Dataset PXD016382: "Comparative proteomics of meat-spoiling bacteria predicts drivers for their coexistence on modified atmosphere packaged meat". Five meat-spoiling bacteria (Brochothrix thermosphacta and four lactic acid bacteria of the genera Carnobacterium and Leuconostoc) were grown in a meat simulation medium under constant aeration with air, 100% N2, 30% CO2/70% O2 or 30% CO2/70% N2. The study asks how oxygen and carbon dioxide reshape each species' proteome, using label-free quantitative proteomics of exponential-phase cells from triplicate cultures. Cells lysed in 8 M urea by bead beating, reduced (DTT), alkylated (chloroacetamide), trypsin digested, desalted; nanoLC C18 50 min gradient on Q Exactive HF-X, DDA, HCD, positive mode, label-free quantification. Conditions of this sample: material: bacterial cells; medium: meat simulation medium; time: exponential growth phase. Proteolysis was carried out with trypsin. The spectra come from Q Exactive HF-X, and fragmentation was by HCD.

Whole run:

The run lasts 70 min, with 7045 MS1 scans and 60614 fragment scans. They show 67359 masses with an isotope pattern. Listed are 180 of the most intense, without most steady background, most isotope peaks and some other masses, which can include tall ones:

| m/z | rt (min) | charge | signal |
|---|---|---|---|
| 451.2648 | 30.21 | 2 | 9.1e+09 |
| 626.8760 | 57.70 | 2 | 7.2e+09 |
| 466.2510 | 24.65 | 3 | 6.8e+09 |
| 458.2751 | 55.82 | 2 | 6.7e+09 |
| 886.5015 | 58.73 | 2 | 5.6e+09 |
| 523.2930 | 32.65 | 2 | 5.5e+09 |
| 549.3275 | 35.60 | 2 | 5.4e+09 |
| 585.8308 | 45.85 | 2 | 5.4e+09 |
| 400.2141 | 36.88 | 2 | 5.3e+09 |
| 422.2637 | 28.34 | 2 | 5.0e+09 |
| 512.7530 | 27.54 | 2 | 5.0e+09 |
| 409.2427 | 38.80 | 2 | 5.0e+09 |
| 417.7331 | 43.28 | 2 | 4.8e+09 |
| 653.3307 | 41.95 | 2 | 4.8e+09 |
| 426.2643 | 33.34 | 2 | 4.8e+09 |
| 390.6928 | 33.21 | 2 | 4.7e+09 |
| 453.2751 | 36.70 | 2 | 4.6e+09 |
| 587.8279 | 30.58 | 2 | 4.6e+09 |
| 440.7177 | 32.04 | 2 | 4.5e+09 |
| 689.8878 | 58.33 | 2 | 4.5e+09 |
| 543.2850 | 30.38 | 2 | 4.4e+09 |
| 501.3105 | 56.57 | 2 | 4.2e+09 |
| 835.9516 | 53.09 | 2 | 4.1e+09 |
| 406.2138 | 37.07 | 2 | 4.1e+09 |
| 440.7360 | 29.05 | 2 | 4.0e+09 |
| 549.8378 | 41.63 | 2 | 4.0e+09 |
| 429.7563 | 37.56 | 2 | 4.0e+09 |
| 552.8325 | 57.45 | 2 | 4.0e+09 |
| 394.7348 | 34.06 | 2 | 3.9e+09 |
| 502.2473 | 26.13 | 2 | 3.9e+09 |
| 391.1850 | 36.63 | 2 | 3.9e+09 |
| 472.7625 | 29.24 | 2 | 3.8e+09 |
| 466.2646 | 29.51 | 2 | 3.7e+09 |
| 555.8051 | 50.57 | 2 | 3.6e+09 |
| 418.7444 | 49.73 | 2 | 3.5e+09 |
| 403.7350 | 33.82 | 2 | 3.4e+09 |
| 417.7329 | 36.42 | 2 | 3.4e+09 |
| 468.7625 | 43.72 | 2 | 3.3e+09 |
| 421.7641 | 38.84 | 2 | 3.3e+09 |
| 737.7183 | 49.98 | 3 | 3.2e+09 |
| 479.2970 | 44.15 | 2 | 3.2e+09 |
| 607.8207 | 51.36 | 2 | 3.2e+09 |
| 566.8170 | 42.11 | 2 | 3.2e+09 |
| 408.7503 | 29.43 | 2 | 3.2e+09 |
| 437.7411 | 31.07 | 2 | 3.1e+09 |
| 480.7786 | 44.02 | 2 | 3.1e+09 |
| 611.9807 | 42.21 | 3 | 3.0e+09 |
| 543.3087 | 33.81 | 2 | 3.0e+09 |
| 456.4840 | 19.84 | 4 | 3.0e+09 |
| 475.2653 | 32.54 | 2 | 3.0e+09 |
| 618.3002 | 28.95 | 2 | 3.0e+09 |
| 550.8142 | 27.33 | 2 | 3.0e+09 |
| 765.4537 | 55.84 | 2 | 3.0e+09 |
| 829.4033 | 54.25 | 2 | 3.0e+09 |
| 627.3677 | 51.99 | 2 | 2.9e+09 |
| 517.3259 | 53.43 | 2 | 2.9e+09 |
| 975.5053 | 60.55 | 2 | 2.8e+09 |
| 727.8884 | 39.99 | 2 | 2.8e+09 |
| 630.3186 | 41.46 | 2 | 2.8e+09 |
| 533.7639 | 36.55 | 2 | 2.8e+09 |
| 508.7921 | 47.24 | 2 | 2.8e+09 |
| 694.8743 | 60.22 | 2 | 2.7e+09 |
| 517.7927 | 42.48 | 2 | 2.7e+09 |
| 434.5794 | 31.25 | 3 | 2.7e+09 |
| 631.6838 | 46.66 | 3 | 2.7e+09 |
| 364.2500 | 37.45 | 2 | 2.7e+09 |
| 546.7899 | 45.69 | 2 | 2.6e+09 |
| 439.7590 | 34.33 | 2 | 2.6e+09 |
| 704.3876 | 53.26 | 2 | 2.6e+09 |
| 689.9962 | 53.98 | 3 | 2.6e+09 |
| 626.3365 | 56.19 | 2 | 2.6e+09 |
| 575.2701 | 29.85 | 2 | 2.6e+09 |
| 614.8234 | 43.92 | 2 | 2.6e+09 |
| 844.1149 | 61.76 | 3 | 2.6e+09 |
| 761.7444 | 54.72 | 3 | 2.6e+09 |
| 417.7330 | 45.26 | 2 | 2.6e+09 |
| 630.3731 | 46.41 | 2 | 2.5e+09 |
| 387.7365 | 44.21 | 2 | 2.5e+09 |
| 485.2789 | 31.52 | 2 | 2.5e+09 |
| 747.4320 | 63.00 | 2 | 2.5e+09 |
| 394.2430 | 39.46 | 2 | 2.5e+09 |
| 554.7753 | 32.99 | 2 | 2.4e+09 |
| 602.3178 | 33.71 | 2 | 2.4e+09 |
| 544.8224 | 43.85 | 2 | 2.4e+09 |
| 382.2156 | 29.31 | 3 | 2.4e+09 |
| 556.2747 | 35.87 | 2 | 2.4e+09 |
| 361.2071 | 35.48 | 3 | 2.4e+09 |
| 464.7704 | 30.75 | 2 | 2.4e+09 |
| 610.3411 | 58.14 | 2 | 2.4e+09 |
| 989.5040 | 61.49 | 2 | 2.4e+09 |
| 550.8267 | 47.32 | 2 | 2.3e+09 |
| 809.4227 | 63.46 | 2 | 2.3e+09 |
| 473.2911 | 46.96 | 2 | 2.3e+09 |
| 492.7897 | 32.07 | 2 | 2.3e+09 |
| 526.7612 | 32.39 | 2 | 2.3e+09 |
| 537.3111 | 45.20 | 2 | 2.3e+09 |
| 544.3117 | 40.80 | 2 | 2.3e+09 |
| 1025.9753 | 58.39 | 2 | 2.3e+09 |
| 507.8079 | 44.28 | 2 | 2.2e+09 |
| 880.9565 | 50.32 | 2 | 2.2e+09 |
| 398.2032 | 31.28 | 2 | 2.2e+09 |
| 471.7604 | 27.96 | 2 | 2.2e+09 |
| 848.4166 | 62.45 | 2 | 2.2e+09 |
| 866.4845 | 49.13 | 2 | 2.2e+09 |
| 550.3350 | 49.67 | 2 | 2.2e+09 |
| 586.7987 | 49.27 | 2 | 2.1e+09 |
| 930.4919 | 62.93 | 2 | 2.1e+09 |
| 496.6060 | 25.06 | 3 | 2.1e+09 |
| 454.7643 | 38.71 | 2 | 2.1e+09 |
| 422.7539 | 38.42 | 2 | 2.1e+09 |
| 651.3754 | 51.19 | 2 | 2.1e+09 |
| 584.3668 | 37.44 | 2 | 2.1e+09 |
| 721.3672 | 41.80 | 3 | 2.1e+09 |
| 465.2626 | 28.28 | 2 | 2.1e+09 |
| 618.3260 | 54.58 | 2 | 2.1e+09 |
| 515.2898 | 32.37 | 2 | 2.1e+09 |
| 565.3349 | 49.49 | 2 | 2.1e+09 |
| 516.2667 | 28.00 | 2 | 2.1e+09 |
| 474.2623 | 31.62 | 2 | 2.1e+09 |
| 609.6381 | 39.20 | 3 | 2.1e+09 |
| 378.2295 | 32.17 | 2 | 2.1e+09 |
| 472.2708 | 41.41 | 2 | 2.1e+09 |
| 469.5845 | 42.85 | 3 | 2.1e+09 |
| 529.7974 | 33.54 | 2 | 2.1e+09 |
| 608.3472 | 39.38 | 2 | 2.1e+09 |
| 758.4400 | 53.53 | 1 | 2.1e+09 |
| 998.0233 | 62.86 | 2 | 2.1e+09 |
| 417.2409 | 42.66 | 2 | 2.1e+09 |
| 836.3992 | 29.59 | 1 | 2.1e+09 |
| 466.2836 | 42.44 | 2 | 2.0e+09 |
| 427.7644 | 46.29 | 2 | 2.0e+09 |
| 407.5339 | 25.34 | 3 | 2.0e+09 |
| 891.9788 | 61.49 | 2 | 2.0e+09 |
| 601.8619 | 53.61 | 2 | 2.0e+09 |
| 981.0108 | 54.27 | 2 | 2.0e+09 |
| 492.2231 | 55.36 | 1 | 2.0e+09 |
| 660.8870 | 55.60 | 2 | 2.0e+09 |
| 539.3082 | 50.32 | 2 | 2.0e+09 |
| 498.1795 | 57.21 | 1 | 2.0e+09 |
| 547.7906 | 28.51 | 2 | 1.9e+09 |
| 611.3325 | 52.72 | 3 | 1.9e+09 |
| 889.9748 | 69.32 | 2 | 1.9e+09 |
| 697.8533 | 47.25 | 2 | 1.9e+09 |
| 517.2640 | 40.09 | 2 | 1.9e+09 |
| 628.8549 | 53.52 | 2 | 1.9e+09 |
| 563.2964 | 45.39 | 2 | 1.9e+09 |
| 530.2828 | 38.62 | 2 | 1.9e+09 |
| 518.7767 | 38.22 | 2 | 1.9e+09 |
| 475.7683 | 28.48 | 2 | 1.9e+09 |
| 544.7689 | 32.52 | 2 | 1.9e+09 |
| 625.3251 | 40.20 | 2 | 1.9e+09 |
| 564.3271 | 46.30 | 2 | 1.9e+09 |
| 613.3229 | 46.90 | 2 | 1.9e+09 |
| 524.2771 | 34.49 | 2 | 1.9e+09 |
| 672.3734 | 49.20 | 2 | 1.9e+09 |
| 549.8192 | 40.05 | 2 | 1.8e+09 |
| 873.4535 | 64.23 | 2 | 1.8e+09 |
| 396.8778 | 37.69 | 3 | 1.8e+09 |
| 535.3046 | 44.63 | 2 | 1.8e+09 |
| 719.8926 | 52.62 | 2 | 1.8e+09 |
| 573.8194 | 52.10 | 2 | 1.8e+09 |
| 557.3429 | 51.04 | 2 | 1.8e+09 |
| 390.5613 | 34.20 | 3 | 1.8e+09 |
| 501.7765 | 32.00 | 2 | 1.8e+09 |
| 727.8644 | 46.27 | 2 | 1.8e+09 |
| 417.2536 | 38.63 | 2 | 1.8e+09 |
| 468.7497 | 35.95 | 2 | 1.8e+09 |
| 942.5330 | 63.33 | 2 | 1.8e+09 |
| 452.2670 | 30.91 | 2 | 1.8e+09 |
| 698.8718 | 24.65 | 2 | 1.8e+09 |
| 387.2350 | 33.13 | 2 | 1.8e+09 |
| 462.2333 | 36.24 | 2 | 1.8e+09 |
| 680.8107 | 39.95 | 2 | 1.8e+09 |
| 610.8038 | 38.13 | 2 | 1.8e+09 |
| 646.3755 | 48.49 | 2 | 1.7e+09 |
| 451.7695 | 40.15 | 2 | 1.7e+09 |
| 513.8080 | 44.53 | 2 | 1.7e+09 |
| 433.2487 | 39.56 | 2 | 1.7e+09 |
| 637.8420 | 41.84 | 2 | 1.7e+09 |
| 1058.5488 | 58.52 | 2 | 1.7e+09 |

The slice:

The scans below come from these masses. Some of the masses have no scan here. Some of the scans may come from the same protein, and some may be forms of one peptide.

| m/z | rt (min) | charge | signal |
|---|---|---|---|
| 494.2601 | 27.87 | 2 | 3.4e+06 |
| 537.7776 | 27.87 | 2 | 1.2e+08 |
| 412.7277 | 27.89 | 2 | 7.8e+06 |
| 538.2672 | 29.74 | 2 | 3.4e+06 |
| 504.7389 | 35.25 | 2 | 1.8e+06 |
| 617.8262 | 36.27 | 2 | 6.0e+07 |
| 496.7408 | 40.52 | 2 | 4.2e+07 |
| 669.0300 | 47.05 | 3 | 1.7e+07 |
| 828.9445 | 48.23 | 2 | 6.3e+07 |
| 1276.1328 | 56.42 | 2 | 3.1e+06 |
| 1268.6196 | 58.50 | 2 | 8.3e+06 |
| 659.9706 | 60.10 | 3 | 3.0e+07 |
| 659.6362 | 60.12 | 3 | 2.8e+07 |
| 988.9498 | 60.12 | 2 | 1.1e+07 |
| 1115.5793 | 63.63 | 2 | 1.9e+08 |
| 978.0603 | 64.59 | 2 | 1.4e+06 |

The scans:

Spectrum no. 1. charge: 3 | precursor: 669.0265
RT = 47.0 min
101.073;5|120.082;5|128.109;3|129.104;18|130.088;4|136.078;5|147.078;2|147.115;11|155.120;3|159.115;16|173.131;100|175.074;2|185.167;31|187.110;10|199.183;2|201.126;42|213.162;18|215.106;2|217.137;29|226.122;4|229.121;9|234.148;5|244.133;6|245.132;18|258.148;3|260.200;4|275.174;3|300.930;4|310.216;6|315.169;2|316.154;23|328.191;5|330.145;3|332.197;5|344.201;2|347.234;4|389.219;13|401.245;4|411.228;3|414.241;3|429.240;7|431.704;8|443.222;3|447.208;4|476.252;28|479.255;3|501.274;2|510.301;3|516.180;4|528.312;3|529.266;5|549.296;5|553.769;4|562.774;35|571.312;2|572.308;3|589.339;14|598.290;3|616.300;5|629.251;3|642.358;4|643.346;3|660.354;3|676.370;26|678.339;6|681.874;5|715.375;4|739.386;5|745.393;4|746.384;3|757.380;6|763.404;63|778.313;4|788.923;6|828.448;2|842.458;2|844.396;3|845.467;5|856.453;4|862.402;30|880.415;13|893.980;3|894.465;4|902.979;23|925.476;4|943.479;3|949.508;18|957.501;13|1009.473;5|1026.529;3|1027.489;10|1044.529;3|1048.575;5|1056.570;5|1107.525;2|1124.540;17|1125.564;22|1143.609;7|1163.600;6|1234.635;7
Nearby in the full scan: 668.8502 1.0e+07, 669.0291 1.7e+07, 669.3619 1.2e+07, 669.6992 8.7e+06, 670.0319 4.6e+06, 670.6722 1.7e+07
Peptide: TVDLVDKADVSVSSLSGGQK [99%]
Ions assigned: 147.115: y1 +K; 275.174: y2 +Q; 332.197: y3 +G; 389.219: y4 +G; 476.252: y5 +S; 589.339: y6 +L; 676.370: y7 +S; 763.404: y8 +S; 949.508: y10 +SV; 1048.575: y11 +V; 1163.600: y12 +D; 1234.635: y13 +A; 681.874: y14(2+) +K; 739.386: y15(2+) +D; 788.923: y16(2+) +V; 845.467: y17(2+) +L; 902.979: y18(2+) +D; 201.126: b2 +TV; 316.154: b3 +D; 429.240: b4 +L; 528.312: b5 +V; 957.501: b9; 479.255: b9(2+); 1056.570: b10 +V; 1143.609: b11 +S; 572.308: b11(2+); 129.104: y1-H2O; 130.088: y1-NH3; 258.148: y2-NH3; 315.169: y3-NH3; 745.393: y8-H2O; 746.384: y8-NH3; 893.980: y18-H2O(2+); 894.465: y18-NH3(2+); 411.228: b4-H2O; 510.301: b5-H2O; 173.131: a2; 401.245: a4; 147.078: int. SS-CO; 159.115: int. VS-CO; 175.074: int. SS; 185.167: int. LV-CO; 187.110: int. VS; 213.162: int. LV; 215.106: int. VD; 229.121: int. DL; 244.133: int. DK; 328.191: int. VDL; 330.145: int. SGGQ; 414.241: int. VDKA; 443.222: int. DLVD; 101.073: Q immonium

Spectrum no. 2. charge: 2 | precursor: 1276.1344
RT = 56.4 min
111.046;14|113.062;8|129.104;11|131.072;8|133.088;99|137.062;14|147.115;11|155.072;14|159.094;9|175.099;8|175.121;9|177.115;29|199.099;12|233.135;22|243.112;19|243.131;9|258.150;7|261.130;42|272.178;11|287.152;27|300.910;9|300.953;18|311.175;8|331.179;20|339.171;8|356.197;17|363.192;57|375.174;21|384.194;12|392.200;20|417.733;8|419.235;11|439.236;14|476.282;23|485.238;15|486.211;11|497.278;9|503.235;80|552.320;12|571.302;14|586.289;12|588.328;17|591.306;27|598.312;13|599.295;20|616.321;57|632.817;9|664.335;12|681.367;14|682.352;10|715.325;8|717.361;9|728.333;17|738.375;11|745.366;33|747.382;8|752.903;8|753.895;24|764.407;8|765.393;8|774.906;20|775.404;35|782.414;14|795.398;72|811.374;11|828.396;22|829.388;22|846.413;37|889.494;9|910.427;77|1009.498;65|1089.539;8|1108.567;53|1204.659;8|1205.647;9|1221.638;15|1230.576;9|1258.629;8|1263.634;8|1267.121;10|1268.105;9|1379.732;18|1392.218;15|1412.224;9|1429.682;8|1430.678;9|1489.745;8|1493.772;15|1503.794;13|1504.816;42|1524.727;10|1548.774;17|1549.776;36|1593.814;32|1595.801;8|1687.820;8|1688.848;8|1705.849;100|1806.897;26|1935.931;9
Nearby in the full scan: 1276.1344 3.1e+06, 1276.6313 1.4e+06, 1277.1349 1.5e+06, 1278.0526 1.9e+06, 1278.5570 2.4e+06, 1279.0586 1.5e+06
Peptide: M[Oxidation]LNQLETPDNGTIVVDGFDISEK [99%]
Ions assigned: 147.115: y1 +K; 363.192: y3 +SE; 476.282: y4 +I; 591.306: y5 +D; 738.375: y6 +F; 795.398: y7 +G; 910.427: y8 +D; 1009.498: y9 +V; 1108.567: y10 +V; 1379.732: y13 +GTI; 1493.772: y14 +N; 747.382: y14(2+); 1705.849: y16 +PD; 1806.897: y17 +T; 1935.931: y18 +E; 261.130: b2 +M[Oxidation]L; 375.174: b3 +N; 503.235: b4 +Q; 616.321: b5 +L; 745.366: b6 +E; 846.413: b7 +T; 129.104: y1-H2O; 258.150: y2-H2O; 681.367: y13-H2O(2+); 311.175: b3-CH4SO; 439.236: b4-CH4SO; 486.211: b4-NH3; 552.320: b5-CH4SO; 598.312: b5-H2O; 599.295: b5-NH3; 728.333: b6-NH3; 782.414: b7-CH4SO; 828.396: b7-H2O; 829.388: b7-NH3; 233.135: a2; 588.328: a5; 1267.121: parent-H2O(2+); 243.112: int. NQ; 356.197: int. LNQ; 485.238: int. NQLE

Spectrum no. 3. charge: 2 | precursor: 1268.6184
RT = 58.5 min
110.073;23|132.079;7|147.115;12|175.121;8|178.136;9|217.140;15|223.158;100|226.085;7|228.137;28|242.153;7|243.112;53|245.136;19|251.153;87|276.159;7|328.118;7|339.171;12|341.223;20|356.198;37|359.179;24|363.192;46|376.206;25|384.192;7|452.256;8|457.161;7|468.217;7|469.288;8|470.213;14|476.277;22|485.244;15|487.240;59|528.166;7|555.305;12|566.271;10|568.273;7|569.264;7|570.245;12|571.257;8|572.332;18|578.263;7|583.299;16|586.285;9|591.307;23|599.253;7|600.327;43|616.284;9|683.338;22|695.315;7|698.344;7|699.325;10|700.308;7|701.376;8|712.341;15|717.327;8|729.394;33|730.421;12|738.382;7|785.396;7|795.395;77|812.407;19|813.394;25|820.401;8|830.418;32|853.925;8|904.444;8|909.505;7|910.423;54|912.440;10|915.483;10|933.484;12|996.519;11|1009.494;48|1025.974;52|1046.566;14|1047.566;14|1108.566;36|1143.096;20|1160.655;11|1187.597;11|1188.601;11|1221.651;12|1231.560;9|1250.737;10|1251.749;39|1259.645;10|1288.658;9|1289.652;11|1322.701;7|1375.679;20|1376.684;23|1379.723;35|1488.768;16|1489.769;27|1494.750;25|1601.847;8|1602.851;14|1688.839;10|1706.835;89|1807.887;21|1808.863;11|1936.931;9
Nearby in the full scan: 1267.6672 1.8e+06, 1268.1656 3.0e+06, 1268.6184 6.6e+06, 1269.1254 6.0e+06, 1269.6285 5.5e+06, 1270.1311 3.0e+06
Compared with scan 2, this peptide measures about 15.03 Da lighter. The peaks in common include scan 2's y4, y5, y6, y7, y8, y9, y10 and y13.
Peptide: MLNQLETPDN[Deamidated]GTIVVDGFDISEK [99%]
Ions assigned: 147.115: y1 +K; 276.159: y2 +E; 363.192: y3 +S; 476.277: y4 +I; 591.307: y5 +D; 738.382: y6 +F; 795.395: y7 +G; 910.423: y8 +D; 1009.494: y9 +V; 1108.566: y10 +V; 1221.651: y11 +I; 1322.701: y12 +T; 1379.723: y13 +G; 1494.750: y14 +N[Deamidated]; 1706.835: y16 +PD; 853.925: y16(2+); 1807.887: y17 +T; 904.444: y17(2+); 1936.931: y18 +E; 245.136: b2 +ML; 359.179: b3 +N; 487.240: b4 +Q; 600.327: b5 +L; 830.418: b7 +ET; 470.213: b4-NH3; 583.299: b5-NH3; 712.341: b6-NH3; 812.407: b7-H2O; 813.394: b7-NH3; 217.140: a2; 572.332: a5; 228.137: int. LN; 242.153: int. QL; 243.112: int. NQ; 328.118: int. PDN[Deamidated]; 356.198: int. LNQ; 485.244: int. NQLE

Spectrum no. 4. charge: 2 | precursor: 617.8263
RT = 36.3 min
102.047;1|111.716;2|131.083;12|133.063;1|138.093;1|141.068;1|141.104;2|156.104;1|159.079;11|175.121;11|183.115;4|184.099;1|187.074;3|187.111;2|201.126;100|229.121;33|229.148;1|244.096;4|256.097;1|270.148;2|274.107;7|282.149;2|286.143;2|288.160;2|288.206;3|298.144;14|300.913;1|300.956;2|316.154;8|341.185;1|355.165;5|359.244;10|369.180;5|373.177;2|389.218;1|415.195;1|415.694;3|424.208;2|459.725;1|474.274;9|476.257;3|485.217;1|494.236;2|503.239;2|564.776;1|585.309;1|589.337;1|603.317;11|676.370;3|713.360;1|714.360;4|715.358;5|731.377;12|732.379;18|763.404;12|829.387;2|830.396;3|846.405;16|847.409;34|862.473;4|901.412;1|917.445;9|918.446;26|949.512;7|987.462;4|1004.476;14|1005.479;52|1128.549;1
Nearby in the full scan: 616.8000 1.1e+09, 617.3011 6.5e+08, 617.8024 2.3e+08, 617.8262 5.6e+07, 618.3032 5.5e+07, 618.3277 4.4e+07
Compared with scan 1, the neutral mass is about 770.42 Da lighter. Shared peaks include that scan's y4, y5, y6, y7, y8 and y10. Shifted by that mass: scan 1's b10 to 286.143 (b3 here).
Peptide: ADVSVSSLSGGQK [90%]
Ions assigned: 389.218: y4; 476.257: y5 +S; 589.337: y6 +L; 676.370: y7 +S; 763.404: y8 +S; 862.473: y9 +V; 949.512: y10 +S; 187.074: b2 +AD; 286.143: b3 +V; 373.177: b4 +S; 355.165: b4-H2O; 159.079: a2
Probable second peptide in the scan: DLSADQEDAIR, 2+, precursor 616.80. Ions: 175.121: y1; 229.121: b2; 288.206: y2; 316.154: b3; 359.244: y3; 474.274: y4; 603.317: y5; 731.377: y6; 846.405: y7; 917.445: y8; 1004.476: y9

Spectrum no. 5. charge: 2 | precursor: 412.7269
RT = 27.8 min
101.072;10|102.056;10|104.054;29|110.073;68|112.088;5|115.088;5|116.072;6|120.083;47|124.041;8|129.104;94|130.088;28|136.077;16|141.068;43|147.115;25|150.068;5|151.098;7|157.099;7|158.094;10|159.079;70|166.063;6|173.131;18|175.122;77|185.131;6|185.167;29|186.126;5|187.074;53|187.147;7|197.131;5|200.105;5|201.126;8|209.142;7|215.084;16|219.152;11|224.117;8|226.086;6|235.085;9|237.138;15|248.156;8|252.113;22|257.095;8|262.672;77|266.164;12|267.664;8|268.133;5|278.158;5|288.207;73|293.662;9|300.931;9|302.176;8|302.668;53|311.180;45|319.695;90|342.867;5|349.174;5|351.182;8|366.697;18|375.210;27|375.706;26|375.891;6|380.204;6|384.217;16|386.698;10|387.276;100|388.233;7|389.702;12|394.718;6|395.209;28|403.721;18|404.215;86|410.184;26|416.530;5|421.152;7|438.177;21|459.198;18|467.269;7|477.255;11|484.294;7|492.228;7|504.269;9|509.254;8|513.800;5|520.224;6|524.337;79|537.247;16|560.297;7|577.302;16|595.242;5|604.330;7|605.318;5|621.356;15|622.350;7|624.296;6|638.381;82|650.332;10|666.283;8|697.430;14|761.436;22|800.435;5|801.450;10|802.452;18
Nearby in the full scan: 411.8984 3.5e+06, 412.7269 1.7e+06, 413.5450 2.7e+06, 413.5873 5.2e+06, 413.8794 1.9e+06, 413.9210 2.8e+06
Peptide: GENHVLR [99%]
Ions assigned: 175.122: y1 +R; 288.207: y2 +L; 387.276: y3 +V; 524.337: y4 +H; 262.672: y4(2+); 638.381: y5 +N; 319.695: y5(2+); 384.217: y6(2+) +E; 187.074: b2 +GE; 438.177: b4 +NH; 537.247: b5 +V; 650.332: b6 +L; 158.094: y1-NH3; 621.356: y5-NH3; 311.180: y5-NH3(2+); 375.210: y6-H2O(2+); 375.706: y6-NH3(2+); 421.152: b4-NH3; 520.224: b5-NH3; 159.079: a2; 410.184: a4; 509.254: a5; 403.721: parent-H2O(2+); 404.215: parent-NH3(2+); 209.142: int. HV-CO; 224.117: int. NH-CO; 237.138: int. HV; 252.113: int. NH; 351.182: int. NHV; 102.056: E immonium; 110.073: H immonium; 112.088: R-NH3 immonium

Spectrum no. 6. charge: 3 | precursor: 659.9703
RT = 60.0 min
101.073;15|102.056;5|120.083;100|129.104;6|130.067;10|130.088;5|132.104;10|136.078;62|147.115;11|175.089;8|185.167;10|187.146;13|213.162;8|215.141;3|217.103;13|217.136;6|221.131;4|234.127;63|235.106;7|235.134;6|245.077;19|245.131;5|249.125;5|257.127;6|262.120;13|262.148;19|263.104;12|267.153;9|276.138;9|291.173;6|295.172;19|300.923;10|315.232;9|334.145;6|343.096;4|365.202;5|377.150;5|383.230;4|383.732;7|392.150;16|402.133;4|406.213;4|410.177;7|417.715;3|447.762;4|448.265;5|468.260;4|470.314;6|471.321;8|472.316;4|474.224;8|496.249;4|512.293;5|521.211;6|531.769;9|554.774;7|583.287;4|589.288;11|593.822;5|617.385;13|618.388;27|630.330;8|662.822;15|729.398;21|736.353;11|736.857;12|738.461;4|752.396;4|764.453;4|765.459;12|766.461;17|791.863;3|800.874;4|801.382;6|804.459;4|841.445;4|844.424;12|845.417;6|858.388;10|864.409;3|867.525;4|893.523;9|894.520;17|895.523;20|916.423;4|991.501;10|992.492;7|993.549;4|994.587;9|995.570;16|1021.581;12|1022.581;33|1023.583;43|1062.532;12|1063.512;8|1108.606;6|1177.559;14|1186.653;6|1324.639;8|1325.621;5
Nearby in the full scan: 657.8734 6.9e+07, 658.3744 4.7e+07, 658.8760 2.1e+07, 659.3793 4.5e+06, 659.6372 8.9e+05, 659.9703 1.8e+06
Peptide: NFDEFFDAFDVRPDDK picked at isotope +1 [99%]
Ions assigned: 147.115: y1 +K; 474.224: y4 +PDD; 630.330: y5 +R; 729.398: y6 +V; 365.202: y6(2+); 844.424: y7 +D; 991.501: y8 +F; 496.249: y8(2+); 1062.532: y9 +A; 531.769: y9(2+); 1177.559: y10 +D; 589.288: y10(2+); 1324.639: y11 +F; 662.822: y11(2+); 736.353: y12(2+) +F; 800.874: y13(2+) +E; 858.388: y14(2+) +D; 262.120: b2 +NF; 377.150: b3 +D; 129.104: y1-H2O; 130.088: y1-NH3; 791.863: b13-H2O(2+); 234.127: a2; 334.145: int. FDA; 392.150: int. FDE; 410.177: int. FFD; 468.260: int. DVRP; 102.056: E immonium; 120.083: F immonium; 736.857: y12(2+) M+1; 801.382: y13(2+) M+1

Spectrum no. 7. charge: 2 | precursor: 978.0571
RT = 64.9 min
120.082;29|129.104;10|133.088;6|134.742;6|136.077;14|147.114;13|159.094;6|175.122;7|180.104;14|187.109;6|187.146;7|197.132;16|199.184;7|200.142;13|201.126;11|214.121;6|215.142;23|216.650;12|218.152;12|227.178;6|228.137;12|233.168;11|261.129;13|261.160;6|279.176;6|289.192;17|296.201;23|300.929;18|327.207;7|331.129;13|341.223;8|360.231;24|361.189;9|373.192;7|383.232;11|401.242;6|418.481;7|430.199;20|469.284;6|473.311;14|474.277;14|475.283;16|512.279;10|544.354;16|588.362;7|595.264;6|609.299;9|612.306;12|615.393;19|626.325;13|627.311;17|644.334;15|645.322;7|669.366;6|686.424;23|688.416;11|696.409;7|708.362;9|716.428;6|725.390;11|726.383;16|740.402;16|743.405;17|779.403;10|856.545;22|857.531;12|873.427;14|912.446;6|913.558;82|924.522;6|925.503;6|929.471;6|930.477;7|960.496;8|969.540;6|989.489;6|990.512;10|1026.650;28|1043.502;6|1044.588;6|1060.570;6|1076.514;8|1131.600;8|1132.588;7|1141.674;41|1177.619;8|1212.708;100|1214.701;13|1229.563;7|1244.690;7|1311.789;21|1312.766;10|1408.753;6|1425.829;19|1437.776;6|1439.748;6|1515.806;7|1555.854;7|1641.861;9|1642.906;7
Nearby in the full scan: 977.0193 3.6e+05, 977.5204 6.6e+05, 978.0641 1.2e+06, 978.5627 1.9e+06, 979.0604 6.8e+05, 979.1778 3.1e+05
Peptide: LTVSENVADLGGLAAALAAAK [99%]
Ions assigned: 147.114: y1 +K; 218.152: y2 +A; 289.192: y3 +A; 360.231: y4 +A; 473.311: y5 +L; 544.354: y6 +A; 615.393: y7 +A; 686.424: y8 +A; 856.545: y10 +GL; 913.558: y11 +G; 1026.650: y12 +L; 1141.674: y13 +D; 1212.708: y14 +A; 1311.789: y15 +V; 1425.829: y16 +N; 215.142: b2 +LT; 401.242: b4 +VS; 644.334: b6 +EN; 743.405: b7 +V; 929.471: b9 +AD; 129.104: y1-H2O; 200.142: y2-H2O; 201.126: y2-NH3; 197.132: b2-H2O; 296.201: b3-H2O; 383.232: b4-H2O; 512.279: b5-H2O; 626.325: b6-H2O; 627.311: b6-NH3; 725.390: b7-H2O; 726.383: b7-NH3; 912.446: b9-NH3; 187.146: a2; 969.540: parent-NH3(2+); 187.109: int. VS; 214.121: int. NV; 228.137: int. LGG; 327.207: int. LAAA; 331.129: int. SEN; 341.223: int. LGGL; 430.199: int. VSEN

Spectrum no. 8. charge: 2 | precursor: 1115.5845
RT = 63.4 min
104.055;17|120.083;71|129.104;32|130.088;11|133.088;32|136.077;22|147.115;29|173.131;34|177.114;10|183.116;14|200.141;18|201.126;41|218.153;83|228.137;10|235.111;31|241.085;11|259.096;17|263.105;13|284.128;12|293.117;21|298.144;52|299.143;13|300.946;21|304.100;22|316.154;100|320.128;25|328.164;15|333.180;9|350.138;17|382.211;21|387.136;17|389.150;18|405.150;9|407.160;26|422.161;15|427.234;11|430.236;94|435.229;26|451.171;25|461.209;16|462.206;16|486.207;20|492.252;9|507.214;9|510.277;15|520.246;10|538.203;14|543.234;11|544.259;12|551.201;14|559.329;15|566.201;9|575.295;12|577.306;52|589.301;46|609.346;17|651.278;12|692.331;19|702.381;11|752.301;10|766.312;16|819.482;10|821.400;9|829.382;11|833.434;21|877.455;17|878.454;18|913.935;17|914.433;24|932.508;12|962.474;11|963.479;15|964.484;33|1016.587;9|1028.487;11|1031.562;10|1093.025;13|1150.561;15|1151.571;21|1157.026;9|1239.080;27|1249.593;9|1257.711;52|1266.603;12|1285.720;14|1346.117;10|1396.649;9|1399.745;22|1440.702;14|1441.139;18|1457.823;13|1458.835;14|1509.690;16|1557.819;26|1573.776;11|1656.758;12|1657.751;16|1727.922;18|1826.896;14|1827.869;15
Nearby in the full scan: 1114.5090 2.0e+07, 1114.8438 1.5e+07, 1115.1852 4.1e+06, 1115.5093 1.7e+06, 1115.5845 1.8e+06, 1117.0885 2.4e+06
Peptide: DISLDIAENEVVVMIGPSGSGK [90%]
Ions assigned: 147.115: y1 +K; 435.229: y5; 589.301: y7 +GP; 702.381: y8 +I; 833.434: y9 +M; 932.508: y10 +V; 1031.562: y11 +V; 1573.776: y16; 316.154: b3 +DIS; 544.259: b5 +LD; 129.104: y1-H2O; 130.088: y1-NH3; 298.144: b3-H2O; 201.126: a2; 104.055: M immonium

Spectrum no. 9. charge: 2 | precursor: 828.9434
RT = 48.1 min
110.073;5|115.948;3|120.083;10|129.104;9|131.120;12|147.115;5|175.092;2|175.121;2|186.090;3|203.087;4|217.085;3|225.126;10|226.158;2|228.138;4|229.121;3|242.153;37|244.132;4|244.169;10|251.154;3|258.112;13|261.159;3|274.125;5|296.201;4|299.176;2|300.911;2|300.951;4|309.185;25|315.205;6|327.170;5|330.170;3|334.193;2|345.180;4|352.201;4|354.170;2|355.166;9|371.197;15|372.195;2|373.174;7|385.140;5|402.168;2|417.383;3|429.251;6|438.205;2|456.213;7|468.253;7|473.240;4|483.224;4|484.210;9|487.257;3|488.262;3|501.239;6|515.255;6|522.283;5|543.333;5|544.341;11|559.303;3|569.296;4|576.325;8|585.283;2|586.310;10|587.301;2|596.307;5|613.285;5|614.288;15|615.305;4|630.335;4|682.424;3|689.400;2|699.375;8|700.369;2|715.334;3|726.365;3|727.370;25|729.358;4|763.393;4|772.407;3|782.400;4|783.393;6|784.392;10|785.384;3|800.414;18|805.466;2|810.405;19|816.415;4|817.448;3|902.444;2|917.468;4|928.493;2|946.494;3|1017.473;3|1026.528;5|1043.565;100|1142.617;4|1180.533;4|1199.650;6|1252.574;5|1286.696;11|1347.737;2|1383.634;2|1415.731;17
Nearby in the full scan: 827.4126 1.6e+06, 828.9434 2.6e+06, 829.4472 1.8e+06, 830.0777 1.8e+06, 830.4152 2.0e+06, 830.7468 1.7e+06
Peptide: IQESGVPEQIFNAPK [99%]
Ions assigned: 147.115: y1 +K; 244.169: y2 +P; 315.205: y3 +A; 429.251: y4 +N; 576.325: y5 +F; 689.400: y6 +I; 817.448: y7 +Q; 946.494: y8 +E; 1043.565: y9 +P; 522.283: y9(2+); 1142.617: y10 +V; 1199.650: y11 +G; 1286.696: y12 +S; 1415.731: y13 +E; 772.407: y14(2+) +Q; 242.153: b2 +IQ; 371.197: b3 +E; 515.255: b5 +SG; 129.104: y1-H2O; 226.158: y2-H2O; 559.303: y5-NH3; 928.493: y8-H2O; 1026.528: y9-NH3; 699.375: y13-H2O(2+); 763.393: y14-H2O(2+); 225.126: b2-NH3; 354.170: b3-NH3; 596.307: b6-H2O; 487.257: a5; 186.090: int. NA; 217.085: int. ES; 244.132: int. SGV; 258.112: int. QE; 355.166: int. PEQ; 373.174: int. ESGV; 402.168: int. QESG; 468.253: int. PEQI; 120.083: F immonium

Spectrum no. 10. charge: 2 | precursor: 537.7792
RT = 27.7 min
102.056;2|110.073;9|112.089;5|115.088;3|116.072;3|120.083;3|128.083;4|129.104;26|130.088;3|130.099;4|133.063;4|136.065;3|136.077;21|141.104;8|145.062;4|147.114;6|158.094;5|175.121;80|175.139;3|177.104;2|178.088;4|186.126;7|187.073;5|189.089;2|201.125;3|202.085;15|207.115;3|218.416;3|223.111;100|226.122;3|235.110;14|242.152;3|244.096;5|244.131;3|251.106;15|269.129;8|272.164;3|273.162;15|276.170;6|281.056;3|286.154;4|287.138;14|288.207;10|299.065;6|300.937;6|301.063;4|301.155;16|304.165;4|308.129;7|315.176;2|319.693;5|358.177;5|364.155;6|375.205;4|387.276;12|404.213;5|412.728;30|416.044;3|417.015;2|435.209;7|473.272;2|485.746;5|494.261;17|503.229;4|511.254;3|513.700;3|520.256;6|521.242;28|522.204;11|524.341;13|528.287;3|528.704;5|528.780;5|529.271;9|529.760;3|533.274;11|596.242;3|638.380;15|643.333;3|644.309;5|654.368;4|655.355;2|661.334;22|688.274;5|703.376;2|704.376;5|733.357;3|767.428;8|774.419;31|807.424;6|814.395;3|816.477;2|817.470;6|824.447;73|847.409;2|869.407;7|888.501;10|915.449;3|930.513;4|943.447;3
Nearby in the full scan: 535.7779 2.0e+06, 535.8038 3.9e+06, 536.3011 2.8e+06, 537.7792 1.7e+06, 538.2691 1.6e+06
Relative to scan 5, the neutral mass is about 250.10 Da heavier. The two peak together, so the shorter may have broken off the longer in the ion source. The peaks in common include that scan's y1, y2, y3, y4, y5 and y5(2+). Moved by the same mass: that scan's b4 to 688.274 (b6 here).
Peptide: SYGENHVLR [99%]
Ions assigned: 175.121: y1 +R; 288.207: y2 +L; 387.276: y3 +V; 524.341: y4 +H; 638.380: y5 +N; 319.693: y5(2+); 767.428: y6 +E; 824.447: y7 +G; 412.728: y7(2+); 494.261: y8(2+) +Y; 251.106: b2 +SY; 308.129: b3 +G; 688.274: b6 +ENH; 158.094: y1-NH3; 807.424: y7-NH3; 404.213: y7-NH3(2+); 485.746: y8-NH3(2+); 223.111: a2; 187.073: int. GE; 244.096: int. EN; 102.056: E immonium; 110.073: H immonium; 112.089: R-NH3 immonium; 136.077: Y immonium
Probable second peptide in the scan: SGGVIQQETR, 2+, precursor 537.79. Ions: 145.062: b2; 202.085: b3; 276.170: y2; 301.155: b4; 533.274: y4; 661.334: y5; 774.419: y6; 930.513: y8

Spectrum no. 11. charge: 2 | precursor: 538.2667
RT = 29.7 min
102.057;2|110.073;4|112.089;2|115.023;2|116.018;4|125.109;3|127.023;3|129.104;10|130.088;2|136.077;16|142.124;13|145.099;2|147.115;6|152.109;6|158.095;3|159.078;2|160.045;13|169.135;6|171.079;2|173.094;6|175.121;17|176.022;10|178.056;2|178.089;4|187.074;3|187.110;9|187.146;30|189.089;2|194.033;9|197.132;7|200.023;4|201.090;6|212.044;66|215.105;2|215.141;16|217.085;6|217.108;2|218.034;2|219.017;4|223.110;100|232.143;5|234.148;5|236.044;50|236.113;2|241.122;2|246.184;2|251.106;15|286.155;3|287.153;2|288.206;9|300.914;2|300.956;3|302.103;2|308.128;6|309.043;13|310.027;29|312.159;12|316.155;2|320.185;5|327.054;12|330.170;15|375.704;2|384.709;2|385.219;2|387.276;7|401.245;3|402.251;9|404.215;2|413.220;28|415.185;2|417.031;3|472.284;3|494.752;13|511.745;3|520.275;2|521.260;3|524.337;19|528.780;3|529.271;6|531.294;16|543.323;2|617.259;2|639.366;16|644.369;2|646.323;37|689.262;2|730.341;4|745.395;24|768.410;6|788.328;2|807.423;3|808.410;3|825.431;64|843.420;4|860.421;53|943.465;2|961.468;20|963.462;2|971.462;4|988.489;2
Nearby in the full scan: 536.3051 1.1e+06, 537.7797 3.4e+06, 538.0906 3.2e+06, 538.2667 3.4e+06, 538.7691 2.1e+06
Relative to scan 10, the neutral mass is about 0.98 Da heavier. Recurring here: that scan's b2, b3, y1, y2, y3 and y4. Moved by the same mass, divided by the ion's charge: that scan's b6 to 689.262, y5 to 639.366, y5(2+) to 320.185, y6 to 768.410, y7 to 825.431.
Peptide: SYGEN[Deamidated]HVLR [99%]
Ions assigned: 175.121: y1 +R; 288.206: y2 +L; 387.276: y3 +V; 524.337: y4 +H; 639.366: y5 +N[Deamidated]; 320.185: y5(2+); 768.410: y6 +E; 384.709: y6(2+); 825.431: y7 +G; 413.220: y7(2+); 988.489: y8 +Y; 494.752: y8(2+); 251.106: b2 +SY; 308.128: b3 +G; 689.262: b6 +EN[Deamidated]H; 788.328: b7 +V; 158.095: y1-NH3; 375.704: y6-H2O(2+); 807.423: y7-H2O; 808.410: y7-NH3; 404.215: y7-H2O(2+); 971.462: y8-NH3; 223.110: a2; 302.103: int. GEN[Deamidated]; 102.057: E immonium; 110.073: H immonium; 112.089: R-NH3 immonium; 136.077: Y immonium

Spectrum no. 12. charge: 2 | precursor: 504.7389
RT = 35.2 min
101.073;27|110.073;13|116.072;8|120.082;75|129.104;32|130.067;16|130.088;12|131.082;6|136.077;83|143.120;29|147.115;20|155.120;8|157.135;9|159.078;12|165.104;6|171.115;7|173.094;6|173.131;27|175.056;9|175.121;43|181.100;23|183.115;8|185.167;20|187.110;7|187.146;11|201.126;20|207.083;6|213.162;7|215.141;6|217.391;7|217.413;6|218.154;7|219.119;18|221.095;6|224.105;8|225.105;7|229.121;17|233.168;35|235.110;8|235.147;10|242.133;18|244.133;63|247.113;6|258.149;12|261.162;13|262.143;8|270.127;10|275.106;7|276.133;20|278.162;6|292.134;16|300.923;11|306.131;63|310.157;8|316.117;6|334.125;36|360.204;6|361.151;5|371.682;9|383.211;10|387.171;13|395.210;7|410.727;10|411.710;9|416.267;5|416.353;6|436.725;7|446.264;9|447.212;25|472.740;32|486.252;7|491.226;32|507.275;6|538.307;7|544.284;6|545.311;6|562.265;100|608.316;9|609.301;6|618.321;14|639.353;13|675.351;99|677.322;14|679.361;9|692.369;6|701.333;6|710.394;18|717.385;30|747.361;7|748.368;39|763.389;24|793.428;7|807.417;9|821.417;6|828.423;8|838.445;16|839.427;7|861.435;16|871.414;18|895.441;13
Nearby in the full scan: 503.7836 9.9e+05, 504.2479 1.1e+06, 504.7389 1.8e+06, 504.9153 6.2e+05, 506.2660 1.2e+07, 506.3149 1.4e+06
Peptide: M[Oxidation]WLASNDR [99%]
Ions assigned: 175.121: y1 +R; 491.226: y4 +SND; 562.265: y5 +A; 675.351: y6 +L; 861.435: y7 +W; 334.125: b2 +M[Oxidation]W; 447.212: b3 +L; 387.171: y3-NH3; 270.127: b2-CH4SO; 316.117: b2-H2O; 383.211: b3-CH4SO; 306.131: a2; 472.740: parent-CH4SO(2+)

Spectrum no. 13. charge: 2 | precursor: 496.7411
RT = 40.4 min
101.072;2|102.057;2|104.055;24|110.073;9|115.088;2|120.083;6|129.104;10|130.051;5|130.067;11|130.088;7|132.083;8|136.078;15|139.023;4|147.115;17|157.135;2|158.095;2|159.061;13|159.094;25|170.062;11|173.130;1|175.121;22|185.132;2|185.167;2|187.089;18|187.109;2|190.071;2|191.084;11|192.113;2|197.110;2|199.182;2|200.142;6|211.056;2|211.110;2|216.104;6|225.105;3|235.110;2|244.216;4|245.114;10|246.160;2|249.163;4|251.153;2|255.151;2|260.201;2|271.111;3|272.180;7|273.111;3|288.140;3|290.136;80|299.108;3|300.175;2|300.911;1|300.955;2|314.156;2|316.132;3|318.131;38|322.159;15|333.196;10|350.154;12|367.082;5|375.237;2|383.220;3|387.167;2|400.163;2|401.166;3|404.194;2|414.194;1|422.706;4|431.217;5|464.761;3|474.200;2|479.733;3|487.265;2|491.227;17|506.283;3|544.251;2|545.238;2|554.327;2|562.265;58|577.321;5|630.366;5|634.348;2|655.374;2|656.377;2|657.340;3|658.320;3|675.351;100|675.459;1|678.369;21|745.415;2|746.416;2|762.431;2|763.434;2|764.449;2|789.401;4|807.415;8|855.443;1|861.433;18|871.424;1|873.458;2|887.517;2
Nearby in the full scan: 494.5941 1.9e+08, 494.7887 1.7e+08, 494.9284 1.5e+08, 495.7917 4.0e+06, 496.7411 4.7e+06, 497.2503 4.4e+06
Relative to scan 12, this peptide measures about 16.00 Da lighter. The peaks in common include scan 12's y1, y4, y5, y6 and y7. Moved by the same mass: that scan's b2 to 318.131, b3 to 431.217.
Peptide: MWLASNDR [99%]
Ions assigned: 175.121: y1 +R; 404.194: y3 +ND; 491.227: y4 +S; 562.265: y5 +A; 675.351: y6 +L; 861.433: y7 +W; 318.131: b2 +MW; 431.217: b3 +L; 158.095: y1-NH3; 387.167: y3-NH3; 474.200: y4-NH3; 544.251: y5-H2O; 545.238: y5-NH3; 657.340: y6-H2O; 658.320: y6-NH3; 422.706: y7-NH3(2+); 290.136: a2; 157.135: int. LA-CO; 185.132: int. LA; 272.180: int. WL-CO; 300.175: int. WL; 104.055: M immonium; 159.094: W immonium

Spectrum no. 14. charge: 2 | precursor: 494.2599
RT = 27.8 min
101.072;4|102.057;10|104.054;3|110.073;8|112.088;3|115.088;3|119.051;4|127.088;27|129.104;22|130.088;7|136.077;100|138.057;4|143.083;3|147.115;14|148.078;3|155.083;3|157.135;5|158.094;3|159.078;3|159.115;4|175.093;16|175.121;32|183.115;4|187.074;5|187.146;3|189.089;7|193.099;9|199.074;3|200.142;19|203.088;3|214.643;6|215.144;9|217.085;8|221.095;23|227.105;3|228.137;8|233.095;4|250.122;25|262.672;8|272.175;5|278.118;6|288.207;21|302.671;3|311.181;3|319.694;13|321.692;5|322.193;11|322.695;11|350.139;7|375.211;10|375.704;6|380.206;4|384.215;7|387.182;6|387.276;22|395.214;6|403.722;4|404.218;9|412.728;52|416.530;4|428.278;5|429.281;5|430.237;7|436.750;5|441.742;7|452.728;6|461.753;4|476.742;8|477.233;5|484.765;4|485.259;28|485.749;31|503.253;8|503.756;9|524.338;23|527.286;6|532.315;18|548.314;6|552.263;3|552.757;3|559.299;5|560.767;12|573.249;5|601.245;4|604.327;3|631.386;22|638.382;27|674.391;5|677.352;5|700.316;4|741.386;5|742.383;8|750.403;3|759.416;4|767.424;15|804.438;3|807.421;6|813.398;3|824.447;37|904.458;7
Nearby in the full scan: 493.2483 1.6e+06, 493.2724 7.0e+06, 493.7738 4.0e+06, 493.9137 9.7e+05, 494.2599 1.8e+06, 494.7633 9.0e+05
Against scan 10, the neutral mass is about 87.04 Da lighter. The two peak together, so the shorter may have broken off the longer in the ion source. The peaks in common include that scan's y2, y3, y4, y5, y5(2+), y6, y7 and y7(2+). Moved by the same mass: that scan's b3 to 221.095 (b2 here), b6 to 601.245 (b5 here).
Peptide: YGENHVLR [99%]
Ions assigned: 175.121: y1 +R; 288.207: y2 +L; 387.276: y3 +V; 524.338: y4 +H; 262.672: y4(2+); 638.382: y5 +N; 319.694: y5(2+); 767.424: y6 +E; 384.215: y6(2+); 824.447: y7 +G; 412.728: y7(2+); 221.095: b2 +YG; 350.139: b3 +E; 601.245: b5 +NH; 700.316: b6 +V; 813.398: b7 +L; 158.094: y1-NH3; 311.181: y5-NH3(2+); 750.403: y6-NH3; 375.211: y6-H2O(2+); 375.704: y6-NH3(2+); 807.421: y7-NH3; 403.722: y7-H2O(2+); 404.218: y7-NH3(2+); 193.099: a2; 573.249: a5; 485.259: parent-H2O(2+); 485.749: parent-NH3(2+); 159.078: int. GE-CO; 187.074: int. GE; 102.057: E immonium; 110.073: H immonium; 112.088: R-NH3 immonium; 136.077: Y immonium

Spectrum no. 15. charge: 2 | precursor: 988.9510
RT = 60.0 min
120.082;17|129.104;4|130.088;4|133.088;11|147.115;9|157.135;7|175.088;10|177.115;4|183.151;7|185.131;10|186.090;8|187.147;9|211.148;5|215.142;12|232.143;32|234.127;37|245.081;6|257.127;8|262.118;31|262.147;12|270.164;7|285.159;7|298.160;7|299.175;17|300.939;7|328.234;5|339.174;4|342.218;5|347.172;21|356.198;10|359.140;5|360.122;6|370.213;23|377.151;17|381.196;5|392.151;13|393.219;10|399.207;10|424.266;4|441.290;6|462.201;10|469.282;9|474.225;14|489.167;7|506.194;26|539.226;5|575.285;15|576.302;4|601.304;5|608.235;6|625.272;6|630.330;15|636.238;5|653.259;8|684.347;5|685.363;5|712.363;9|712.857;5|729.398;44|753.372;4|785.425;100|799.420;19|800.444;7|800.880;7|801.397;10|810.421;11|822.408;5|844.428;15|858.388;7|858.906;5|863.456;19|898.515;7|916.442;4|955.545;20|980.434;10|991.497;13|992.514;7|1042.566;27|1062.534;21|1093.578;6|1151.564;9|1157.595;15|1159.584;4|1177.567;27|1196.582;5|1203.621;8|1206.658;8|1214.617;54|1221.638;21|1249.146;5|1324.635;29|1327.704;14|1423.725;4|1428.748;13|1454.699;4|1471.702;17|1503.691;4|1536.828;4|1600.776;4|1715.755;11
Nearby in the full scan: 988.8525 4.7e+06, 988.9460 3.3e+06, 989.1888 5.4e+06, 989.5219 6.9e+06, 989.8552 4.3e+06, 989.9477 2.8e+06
Peptide: NFDEFFDAFDVRPDDK [99%]
Ions assigned: 147.115: y1 +K; 474.225: y4 +PDD; 630.330: y5 +R; 729.398: y6 +V; 844.428: y7 +D; 991.497: y8 +F; 1062.534: y9 +A; 1177.567: y10 +D; 1324.635: y11 +F; 1471.702: y12 +F; 800.880: y13(2+) +E; 858.388: y14(2+) +D; 377.151: b3 +NFD; 506.194: b4 +E; 653.259: b5 +F; 1715.755: b14; 129.104: y1-H2O; 130.088: y1-NH3; 359.140: b3-H2O; 360.122: b3-NH3; 489.167: b4-NH3; 636.238: b5-NH3; 234.127: a2; 625.272: a5; 980.434: parent-NH3(2+); 392.151: int. FDE; 120.082: F immonium

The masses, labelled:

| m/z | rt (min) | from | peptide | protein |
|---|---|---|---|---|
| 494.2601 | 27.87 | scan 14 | YGENHVLR | ABC-type polar amino acid transport system, ATPase component (A0ABP2B7M0) |
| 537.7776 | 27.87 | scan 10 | SYGENHVLR | ABC-type polar amino acid transport system, ATPase component (A0ABP2B7M0) |
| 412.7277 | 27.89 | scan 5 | GENHVLR | ABC-type polar amino acid transport system, ATPase component (A0ABP2B7M0) |
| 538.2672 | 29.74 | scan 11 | SYGEN[Deamidated]HVLR | ABC-type polar amino acid transport system, ATPase component (A0ABP2B7M0) |
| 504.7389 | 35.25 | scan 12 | M[Oxidation]WLASNDR | Endopeptidase (A0A9Q3SXC2) |
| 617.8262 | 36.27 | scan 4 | ADVSVSSLSGGQK | ABC-type polar amino acid transport system, ATPase component (A0ABP2B7M0) |
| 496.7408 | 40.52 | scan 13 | MWLASNDR | Endopeptidase (A0A9Q3SXC2) |
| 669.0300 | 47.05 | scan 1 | TVDLVDKADVSVSSLSGGQK | ABC-type polar amino acid transport system, ATPase component (A0ABP2B7M0) |
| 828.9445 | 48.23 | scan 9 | IQESGVPEQIFNAPK | ABC-type polar amino acid transport system, ATPase component (A0ABP2B7M0) |
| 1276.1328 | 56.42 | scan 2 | M[Oxidation]LNQLETPDNGTIVVDGFDISEK | ABC-type polar amino acid transport system, ATPase component (A0ABP2B7M0) |
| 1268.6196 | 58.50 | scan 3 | MLNQLETPDN[Deamidated]GTIVVDGFDISEK | ABC-type polar amino acid transport system, ATPase component (A0ABP2B7M0) |
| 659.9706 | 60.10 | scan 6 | NFDEFFDAFDVRPDDK picked at isotope +1 | Endopeptidase (A0A9Q3SXC2) |
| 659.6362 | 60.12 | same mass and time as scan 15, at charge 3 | NFDEFFDAFDVRPDDK | Endopeptidase (A0A9Q3SXC2) |
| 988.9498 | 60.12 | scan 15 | NFDEFFDAFDVRPDDK | Endopeptidase (A0A9Q3SXC2) |
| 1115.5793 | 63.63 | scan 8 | DISLDIAENEVVVMIGPSGSGK | ABC-type polar amino acid transport system, ATPase component (A0ABP2B7M0) |
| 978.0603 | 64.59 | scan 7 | LTVSENVADLGGLAAALAAAK | Endopeptidase (A0A9Q3SXC2) |

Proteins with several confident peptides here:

- Scans 1, 2, 3, 4, 5, 8, 9, 10, 11 and 14: 8 peptides of ABC-type polar amino acid transport system, ATPase component (C122C_0942, A0ABP2B7M0). These scans cover residues 19-49, 55-77, 132-151 and 223-237 of its 251 residues.
- Scans 6, 7, 12, 13 and 15: 3 peptides of Endopeptidase (C122C_1633, A0A9Q3SXC2). These scans cover residues 534-554 and 603-626 of its 630 residues.